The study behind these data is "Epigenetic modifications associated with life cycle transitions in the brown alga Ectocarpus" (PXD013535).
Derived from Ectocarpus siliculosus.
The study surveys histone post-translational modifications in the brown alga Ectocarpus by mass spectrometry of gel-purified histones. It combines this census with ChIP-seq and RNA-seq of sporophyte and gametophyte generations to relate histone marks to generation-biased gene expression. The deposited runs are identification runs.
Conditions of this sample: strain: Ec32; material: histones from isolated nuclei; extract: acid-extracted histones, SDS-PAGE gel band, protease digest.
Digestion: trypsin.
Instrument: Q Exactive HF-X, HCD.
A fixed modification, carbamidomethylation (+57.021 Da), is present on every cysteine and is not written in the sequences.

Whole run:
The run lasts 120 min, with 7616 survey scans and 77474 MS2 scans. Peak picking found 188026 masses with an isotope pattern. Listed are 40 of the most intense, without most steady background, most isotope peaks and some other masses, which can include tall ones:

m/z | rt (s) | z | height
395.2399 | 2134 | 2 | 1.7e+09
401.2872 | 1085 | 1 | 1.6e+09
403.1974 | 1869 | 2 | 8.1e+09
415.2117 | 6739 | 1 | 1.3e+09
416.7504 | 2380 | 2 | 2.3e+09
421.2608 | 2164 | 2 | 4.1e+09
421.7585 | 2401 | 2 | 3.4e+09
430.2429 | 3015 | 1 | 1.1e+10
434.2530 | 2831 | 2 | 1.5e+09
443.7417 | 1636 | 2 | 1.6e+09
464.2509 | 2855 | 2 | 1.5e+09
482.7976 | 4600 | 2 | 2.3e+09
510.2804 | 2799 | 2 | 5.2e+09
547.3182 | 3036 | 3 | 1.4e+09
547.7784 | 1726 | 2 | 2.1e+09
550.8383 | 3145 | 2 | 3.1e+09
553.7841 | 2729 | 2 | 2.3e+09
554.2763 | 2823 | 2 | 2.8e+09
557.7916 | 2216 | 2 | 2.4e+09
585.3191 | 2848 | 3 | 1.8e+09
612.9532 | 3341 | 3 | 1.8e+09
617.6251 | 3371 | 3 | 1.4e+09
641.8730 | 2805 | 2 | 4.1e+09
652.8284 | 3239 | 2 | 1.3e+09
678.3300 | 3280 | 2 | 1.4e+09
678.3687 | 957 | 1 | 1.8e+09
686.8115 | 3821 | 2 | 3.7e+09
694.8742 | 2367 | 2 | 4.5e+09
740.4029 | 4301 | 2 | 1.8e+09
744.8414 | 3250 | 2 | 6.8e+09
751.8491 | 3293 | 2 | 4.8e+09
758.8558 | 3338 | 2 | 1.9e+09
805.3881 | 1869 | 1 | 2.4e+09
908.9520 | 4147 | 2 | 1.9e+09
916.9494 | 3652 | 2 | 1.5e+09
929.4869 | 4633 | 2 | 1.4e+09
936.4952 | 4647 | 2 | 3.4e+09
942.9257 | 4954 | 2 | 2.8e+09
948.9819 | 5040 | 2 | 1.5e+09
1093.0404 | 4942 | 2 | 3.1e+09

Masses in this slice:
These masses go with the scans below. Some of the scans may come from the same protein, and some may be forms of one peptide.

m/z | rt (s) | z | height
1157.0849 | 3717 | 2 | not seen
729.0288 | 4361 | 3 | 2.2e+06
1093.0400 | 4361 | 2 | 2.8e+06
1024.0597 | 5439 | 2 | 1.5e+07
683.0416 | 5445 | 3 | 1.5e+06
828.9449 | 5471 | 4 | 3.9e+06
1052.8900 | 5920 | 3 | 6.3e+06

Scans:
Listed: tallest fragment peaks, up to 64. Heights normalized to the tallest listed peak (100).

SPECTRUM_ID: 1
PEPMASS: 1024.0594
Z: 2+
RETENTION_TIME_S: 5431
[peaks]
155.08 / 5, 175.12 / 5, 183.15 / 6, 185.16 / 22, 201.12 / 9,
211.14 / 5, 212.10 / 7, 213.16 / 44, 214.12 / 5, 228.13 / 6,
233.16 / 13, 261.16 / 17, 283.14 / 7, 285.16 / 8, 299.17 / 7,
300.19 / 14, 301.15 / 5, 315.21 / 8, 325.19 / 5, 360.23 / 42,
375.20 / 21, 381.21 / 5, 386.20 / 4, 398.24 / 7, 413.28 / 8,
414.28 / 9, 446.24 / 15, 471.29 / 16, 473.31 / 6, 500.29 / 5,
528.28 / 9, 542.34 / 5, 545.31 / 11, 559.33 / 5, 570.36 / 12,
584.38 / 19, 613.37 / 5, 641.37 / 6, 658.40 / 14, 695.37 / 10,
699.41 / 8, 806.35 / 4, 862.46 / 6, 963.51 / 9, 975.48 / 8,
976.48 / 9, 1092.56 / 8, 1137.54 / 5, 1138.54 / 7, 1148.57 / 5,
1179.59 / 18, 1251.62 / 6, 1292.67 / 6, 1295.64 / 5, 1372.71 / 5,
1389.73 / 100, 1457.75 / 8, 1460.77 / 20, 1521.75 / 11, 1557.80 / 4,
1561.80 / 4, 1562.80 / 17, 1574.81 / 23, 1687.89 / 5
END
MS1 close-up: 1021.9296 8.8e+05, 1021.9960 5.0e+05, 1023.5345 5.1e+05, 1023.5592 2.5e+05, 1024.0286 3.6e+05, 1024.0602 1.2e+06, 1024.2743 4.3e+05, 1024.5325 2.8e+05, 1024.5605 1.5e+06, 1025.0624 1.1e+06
Matches:
* VIFLNAPLSETYDLGGPLK [almost certain]
Annotation:
1389.73: y13
213.16: b2
360.23: b3
1574.81: y15
185.16: a2
375.20: int FLN
1460.77: y14
584.38: y6
1179.59: y11
261.16: int IF
471.29: y5
446.24: int FLNA
658.40: b6
233.16: int IF-CO
695.37: y13 2+
963.51: y9
414.28: y4
201.12: int LS
699.41: y7
1092.56: y10
299.17: int LNA
283.14: int NAP
212.10: int GGP
228.13: int LN
862.46: y8
641.37: b6-NH3
473.31: b4
1292.67: y12
183.15: int PL-CO
155.08: int GP
211.14: int PL
325.19: int LGGP
1372.71: y13-NH3
1687.89: y16
1557.80: y15-NH3

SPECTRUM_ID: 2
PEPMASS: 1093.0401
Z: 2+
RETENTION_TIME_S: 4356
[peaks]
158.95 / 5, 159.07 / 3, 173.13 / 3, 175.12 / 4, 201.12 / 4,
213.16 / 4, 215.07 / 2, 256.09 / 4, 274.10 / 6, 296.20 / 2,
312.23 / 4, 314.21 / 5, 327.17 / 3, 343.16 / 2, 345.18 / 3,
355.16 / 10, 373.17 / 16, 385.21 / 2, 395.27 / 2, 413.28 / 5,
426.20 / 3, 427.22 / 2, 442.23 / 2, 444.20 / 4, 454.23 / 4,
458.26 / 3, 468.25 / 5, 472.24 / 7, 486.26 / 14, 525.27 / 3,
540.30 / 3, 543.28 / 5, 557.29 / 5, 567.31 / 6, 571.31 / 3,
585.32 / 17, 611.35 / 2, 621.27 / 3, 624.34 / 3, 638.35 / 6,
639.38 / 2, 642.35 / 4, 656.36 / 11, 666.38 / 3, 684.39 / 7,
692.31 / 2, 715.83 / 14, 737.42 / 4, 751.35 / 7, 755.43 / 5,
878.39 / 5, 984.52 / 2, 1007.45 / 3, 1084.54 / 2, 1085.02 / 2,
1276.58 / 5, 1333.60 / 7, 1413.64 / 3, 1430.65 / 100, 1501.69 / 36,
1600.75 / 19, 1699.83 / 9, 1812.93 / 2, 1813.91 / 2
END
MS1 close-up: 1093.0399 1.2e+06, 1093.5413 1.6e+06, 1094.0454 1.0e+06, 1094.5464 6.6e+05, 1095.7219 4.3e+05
Matches:
* GDTVIVVAPGPTAEWASCAQR [almost certain]
Annotation:
1430.65: y13
1501.69: y14
1600.75: y15
585.32: b6
373.17: b4
486.26: b5
715.83: y13 2+
355.16: b4-H2O
1699.83: y16
1333.60: y12
751.35: y14 2+
684.39: b7
567.31: b6-H2O
274.10: b3
1276.58: y11
755.43: b8
468.25: b5-H2O
878.39: y7
413.28: int TVIV
314.21: int TVI
256.09: b3-H2O
213.16: int VI
201.12: int TV
175.12: y1
312.23: int VIV
737.42: b8-H2O
666.38: b7-H2O
458.26: a5
1007.45: y8
327.17: int GPTA
345.18: a4
621.27: y5
173.13: int TV-CO
296.20: int TVI-H2O

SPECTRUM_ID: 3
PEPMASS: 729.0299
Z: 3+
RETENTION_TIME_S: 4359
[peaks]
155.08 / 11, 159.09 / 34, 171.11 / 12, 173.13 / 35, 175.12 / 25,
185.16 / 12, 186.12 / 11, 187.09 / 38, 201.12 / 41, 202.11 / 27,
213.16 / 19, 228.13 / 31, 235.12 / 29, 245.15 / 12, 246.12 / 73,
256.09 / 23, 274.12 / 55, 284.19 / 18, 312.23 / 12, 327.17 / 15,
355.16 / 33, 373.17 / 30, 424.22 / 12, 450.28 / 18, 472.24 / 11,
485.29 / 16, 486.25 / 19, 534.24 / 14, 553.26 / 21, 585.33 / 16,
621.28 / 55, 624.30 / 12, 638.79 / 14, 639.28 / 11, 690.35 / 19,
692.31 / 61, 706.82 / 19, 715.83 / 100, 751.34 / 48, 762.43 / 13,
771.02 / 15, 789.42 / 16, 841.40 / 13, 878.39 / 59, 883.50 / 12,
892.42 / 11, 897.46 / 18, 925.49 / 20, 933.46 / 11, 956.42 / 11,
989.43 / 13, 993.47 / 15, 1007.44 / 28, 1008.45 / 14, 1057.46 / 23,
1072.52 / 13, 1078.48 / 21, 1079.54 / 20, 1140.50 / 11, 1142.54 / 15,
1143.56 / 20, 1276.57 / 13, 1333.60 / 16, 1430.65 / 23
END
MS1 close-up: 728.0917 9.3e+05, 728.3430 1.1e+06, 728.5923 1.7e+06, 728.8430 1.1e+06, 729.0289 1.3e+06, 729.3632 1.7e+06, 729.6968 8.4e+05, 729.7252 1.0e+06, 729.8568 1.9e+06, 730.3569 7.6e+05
The same neutral mass as scan 2, in a different charge state and at about the same time. The peaks in common include that scan's y5, y7, y8, y11, y12, y13, y13 2+ and y14 2+.
Matches:
* GDTVIVVAPGPTAEWASCAQR [almost certain]
Annotation:
715.83: y13 2+
692.31: y6
878.39: y7
621.28: y5
751.34: y14 2+
201.12: int TV
173.13: int TV-CO
159.09: immonium W
355.16: b4-H2O
373.17: b4
1007.44: y8
175.12: y1
1430.65: y13
256.09: b3-H2O
1078.48: y9
553.26: int PGPTAE
706.82: y13-H2O 2+
213.16: int VI
486.25: b5
585.33: b6
1333.60: y12
327.17: int GPTA
534.24: y4
638.79: y11 2+
841.40: y16-H2O 2+
1276.57: y11
989.43: y8-H2O
424.22: int PGPTA
185.16: int VI-CO
171.11: int VA
312.23: int VIV
155.08: int PG
Probable co-eluting peptide: DSLAM[Oxidation]YNNLVFR, 2+, precursor 729.86. Ions: y6 762.43, y7 925.49, y8 1072.52, y9 1143.56

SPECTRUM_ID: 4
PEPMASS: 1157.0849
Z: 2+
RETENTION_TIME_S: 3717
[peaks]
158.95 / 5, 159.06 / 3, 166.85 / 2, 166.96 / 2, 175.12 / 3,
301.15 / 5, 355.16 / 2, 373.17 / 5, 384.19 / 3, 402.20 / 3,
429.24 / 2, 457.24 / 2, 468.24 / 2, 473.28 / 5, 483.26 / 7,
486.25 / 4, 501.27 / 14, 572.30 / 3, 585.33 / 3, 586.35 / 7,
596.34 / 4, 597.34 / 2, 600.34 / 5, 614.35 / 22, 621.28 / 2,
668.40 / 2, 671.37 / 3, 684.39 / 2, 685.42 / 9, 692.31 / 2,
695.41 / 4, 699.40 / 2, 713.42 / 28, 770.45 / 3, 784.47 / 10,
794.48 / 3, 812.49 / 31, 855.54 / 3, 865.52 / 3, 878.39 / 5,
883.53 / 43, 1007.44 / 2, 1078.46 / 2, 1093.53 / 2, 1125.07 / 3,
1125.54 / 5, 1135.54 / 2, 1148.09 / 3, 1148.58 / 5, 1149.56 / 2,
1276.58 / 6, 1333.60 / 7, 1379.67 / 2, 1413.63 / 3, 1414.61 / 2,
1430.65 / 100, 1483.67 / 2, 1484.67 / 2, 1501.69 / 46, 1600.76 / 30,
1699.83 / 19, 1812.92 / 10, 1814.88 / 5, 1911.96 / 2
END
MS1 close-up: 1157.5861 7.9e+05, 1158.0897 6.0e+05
Relative to scan 3, this peptide measures about 128.09 Da heavier. Recurring here: that scan's y5, y6, y7, y8, y9, y11, y12 and y13. Moved by the same mass: scan 3's b4 to 501.27 (b5 here), b5 to 614.35 (b6 here), b6 to 713.42 (b7 here).
Matches:
* KGDTVIVVAPGPTAEWASCAQR [almost certain]
Annotation:
1430.65: y13
1501.69: y14
883.53: b9
812.49: b8
1600.76: y15
713.42: b7
614.35: b6
1699.83: y16
501.27: b5
1812.92: y17
586.35: a6
1333.60: y12
483.26: b5-H2O
1276.58: y11
301.15: b3
473.28: a5
878.39: y7
1148.58: prec-NH3 2+
373.17: int GDTV
596.34: b6-H2O
695.41: b7-H2O
865.52: b9-H2O
855.54: a9
1148.09: prec-H2O 2+
175.12: y1
1413.63: y13-NH3
384.19: b4-H2O
402.20: b4
794.48: b8-H2O
1484.67: y14-H2O isotope
621.28: y5
692.31: y6
1007.44: y8
1078.46: y9
429.24: int DTVI
1483.67: y14-H2O
1911.96: y18

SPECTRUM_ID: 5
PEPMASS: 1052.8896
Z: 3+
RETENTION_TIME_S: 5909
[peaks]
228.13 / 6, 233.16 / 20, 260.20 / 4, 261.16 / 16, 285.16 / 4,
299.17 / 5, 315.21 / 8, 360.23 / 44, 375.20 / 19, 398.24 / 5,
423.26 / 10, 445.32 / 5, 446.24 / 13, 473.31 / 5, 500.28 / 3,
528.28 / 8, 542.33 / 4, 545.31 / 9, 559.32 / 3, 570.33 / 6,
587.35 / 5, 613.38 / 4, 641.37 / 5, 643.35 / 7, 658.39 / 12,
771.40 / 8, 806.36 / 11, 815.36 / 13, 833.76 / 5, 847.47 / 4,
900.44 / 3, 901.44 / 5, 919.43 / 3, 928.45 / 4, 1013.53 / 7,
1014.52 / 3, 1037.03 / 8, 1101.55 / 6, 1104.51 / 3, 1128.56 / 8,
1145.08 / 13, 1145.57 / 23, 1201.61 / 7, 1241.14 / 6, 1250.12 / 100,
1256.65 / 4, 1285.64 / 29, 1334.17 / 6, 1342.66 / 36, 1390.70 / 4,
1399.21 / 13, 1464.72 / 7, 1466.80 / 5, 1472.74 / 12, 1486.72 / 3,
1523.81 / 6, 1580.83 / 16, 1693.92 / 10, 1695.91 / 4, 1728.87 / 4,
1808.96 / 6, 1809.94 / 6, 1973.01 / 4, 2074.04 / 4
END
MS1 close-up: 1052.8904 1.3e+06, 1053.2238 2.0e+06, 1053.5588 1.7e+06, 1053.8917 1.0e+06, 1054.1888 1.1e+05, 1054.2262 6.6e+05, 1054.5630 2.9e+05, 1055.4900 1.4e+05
Relative to scan 1, this peptide measures about 1109.54 Da heavier. Shared peaks include that scan's b3, b4 and b6. Shifted by that mass, divided by the ion's charge: that scan's y4 to 1523.81 (y13 here), y5 to 1580.83 (y14 here), y6 to 1693.92 (y15 here), y7 to 1808.96 (y16 here), y13 2+ to 1250.12 (y22 2+ here).
Matches:
* VIFLNAPLSETYDLGGPLKDLEQGYYLK [almost certain]
Annotation:
1250.12: y22 2+
360.23: b3
1342.66: y24 2+
1285.64: y23 2+
233.16: int IF-CO
375.20: int FLN
1580.83: y14
261.16: int IF
1399.21: y25 2+
1145.08: y20 2+
446.24: int FLNA
1472.74: y26 2+
658.39: b6
1693.92: y15
423.26: y3
1128.56: y9
771.40: y6
1037.03: y18 2+
1013.53: y8
1201.61: y21 2+
643.35: y5
1241.14: y22-H2O 2+
1334.17: y24-NH3 2+
1101.55: y19 2+
1523.81: y13
1808.96: y16
570.33: b5-NH3
228.13: int LN
445.32: a4
473.31: b4
1466.80: y12
299.17: int LNA
641.37: b6-NH3
587.35: b5
260.20: y2
847.47: y15 2+
1256.65: y10
285.16: y4-NH3 2+
1390.70: y25-NH3 2+
900.44: y7

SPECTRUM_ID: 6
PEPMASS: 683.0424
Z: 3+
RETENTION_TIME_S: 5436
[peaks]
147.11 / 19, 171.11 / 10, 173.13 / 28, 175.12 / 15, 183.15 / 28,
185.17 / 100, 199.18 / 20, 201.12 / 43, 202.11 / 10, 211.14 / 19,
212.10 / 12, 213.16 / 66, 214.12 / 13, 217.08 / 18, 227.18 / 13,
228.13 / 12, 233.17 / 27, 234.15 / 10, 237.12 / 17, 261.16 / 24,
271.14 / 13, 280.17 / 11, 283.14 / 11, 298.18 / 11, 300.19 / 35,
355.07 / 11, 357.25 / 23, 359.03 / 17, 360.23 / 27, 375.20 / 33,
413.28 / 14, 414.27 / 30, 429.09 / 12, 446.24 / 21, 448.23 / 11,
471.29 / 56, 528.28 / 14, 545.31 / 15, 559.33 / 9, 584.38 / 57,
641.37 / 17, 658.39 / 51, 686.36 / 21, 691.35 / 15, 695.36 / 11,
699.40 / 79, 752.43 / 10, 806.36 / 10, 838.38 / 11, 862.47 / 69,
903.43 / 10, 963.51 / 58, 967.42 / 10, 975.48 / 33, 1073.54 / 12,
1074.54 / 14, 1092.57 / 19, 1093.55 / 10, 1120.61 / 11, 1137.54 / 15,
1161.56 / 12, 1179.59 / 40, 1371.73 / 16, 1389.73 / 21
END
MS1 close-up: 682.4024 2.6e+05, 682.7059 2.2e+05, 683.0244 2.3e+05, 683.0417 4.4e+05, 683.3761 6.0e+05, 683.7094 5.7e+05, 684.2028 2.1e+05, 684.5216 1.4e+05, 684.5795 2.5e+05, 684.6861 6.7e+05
Same neutral mass as scan 1, at another charge and at about the same time. Recurring here: scan 1's y6, y7, y8, y9, y10, y11, y13 and y13 2+.
Matches:
* VIFLNAPLSETYDLGGPLK [almost certain]
Annotation:
185.17: a2
699.40: y7
862.47: y8
213.16: b2
963.51: y9
584.38: y6
471.29: y5
658.39: b6
201.12: int LS
1179.59: y11
375.20: int FLN
414.27: y4
183.15: int PL-CO
173.13: int LS-CO
360.23: b3
233.17: int IF-CO
261.16: int IF
357.25: y3
446.24: int FLNA
1389.73: y13
686.36: y13-H2O 2+
1092.57: y10
147.11: y1
211.14: int PL
217.08: int SE
641.37: b6-NH3
1371.73: y13-H2O
1074.54: y10-H2O
1161.56: y11-H2O
228.13: int LN
212.10: int GGP
283.14: int NAP
695.36: y13 2+
298.18: int PLS
280.17: int PLS-H2O
171.11: int LG

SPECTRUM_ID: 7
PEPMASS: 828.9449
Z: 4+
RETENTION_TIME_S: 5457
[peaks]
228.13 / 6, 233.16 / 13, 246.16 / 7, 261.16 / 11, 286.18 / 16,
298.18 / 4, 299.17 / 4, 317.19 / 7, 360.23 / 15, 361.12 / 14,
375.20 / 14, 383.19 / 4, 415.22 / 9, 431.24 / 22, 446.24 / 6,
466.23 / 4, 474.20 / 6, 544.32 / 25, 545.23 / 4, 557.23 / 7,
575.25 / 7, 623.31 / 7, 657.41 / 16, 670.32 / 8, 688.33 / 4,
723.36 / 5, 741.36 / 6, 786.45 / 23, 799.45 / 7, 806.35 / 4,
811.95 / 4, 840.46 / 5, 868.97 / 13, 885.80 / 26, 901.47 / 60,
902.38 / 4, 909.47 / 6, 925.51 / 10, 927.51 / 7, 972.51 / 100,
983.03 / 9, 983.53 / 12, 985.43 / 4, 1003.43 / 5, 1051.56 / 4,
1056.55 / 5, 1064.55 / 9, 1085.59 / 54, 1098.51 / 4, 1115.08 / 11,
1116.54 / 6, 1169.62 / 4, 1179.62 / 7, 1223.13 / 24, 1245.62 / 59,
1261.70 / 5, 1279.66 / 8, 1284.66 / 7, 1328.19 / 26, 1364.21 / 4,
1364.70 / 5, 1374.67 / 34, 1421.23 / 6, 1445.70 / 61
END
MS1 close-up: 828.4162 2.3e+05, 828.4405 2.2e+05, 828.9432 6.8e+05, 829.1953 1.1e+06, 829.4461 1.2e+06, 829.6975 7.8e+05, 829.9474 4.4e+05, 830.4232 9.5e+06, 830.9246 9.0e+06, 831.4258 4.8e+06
Against scan 5, the neutral mass is about 156.10 Da heavier. Shared peaks include scan 5's b3. Moved by the same mass, divided by the ion's charge: that scan's y5 to 799.45 (y6 here), y6 to 927.51 (y7 here), y7 to 1056.55 (y8 here), y9 to 1284.66 (y10 here), y15 2+ to 925.51 (y16 2+ here).
Matches:
* VIFLNAPLSETYDLGGPLKDLEQGYYLKR [almost certain]
Annotation:
1328.19: y23 2+
885.80: y23 3+
1223.13: y21 2+
360.23: b3
375.20: int FLN
868.97: y15 2+
983.53: y17 2+ isotope
1115.08: y19 2+
925.51: y16 2+
1064.55: y18 2+
983.03: y17 2+
1279.66: y22 2+
1284.66: y10
927.51: y7
799.45: y6
228.13: int LGG
909.47: y24 3+
446.24: int FLNA
1056.55: y8
840.46: y14 2+
299.17: int LNA
298.18: int PLS
811.95: y13 2+

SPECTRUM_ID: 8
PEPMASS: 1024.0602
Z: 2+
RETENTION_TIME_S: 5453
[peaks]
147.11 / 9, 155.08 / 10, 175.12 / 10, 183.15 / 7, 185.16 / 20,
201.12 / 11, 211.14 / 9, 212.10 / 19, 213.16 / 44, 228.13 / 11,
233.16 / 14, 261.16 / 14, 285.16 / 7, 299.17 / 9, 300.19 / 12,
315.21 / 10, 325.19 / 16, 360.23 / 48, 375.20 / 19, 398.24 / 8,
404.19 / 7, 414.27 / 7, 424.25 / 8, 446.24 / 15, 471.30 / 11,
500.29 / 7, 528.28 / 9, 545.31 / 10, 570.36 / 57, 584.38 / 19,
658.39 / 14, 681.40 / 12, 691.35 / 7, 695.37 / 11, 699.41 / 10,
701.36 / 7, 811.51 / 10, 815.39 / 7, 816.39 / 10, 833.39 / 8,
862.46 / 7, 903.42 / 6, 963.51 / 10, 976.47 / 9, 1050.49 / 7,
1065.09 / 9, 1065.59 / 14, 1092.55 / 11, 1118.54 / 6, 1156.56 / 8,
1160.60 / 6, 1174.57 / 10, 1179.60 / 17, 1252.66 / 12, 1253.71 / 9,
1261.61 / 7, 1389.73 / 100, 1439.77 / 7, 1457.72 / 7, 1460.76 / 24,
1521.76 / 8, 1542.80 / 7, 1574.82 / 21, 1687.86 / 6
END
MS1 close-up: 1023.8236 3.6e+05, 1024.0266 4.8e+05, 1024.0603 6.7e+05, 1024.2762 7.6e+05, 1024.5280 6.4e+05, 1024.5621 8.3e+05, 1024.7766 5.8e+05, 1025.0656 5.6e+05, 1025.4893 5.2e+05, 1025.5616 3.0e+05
The same neutral mass as scan 6, in a different charge state and at about the same time. Recurring here: scan 6's y6, y7, y8, y9, y10, y11, y13 and y13 2+.
Matches:
* VIFLNAPLSETYDLGGPLK [almost certain]
Annotation:
1389.73: y13
360.23: b3
213.16: b2
1460.76: y14
1574.82: y15
185.16: a2
212.10: int GGP
375.20: int FLN
584.38: y6
1179.60: y11
325.19: int LGGP
446.24: int FLNA
261.16: int IF
658.39: b6
233.16: int IF-CO
681.40: y7-H2O
1092.55: y10
201.12: int LS
471.30: y5
228.13: int LN
695.37: y13 2+
699.41: y7
155.08: int GP
963.51: y9
211.14: int PL
147.11: y1
299.17: int LNA
183.15: int PL-CO
862.46: y8
414.27: y4
1687.86: y16

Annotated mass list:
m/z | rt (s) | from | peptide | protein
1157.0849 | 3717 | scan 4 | KGDTVIVVAPGPTAEWASCAQR | Immunophilin (D7FZ58)
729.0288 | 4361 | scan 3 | GDTVIVVAPGPTAEWASCAQR | Immunophilin (D7FZ58)
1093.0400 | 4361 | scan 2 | GDTVIVVAPGPTAEWASCAQR | Immunophilin (D7FZ58)
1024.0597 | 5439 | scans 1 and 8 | VIFLNAPLSETYDLGGPLK | Immunophilin (D7FZ58)
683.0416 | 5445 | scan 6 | VIFLNAPLSETYDLGGPLK | Immunophilin (D7FZ58)
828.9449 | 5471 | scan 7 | VIFLNAPLSETYDLGGPLKDLEQGYYLKR | Immunophilin (D7FZ58)
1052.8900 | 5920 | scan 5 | VIFLNAPLSETYDLGGPLKDLEQGYYLK | Immunophilin (D7FZ58)

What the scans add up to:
- Scans 1, 2, 3, 4, 5, 6, 7 and 8: 5 peptides of Immunophilin (Esi_0355_0021, D7FZ58). These scans cover residues 191-212 and 218-246 of its 315 residues.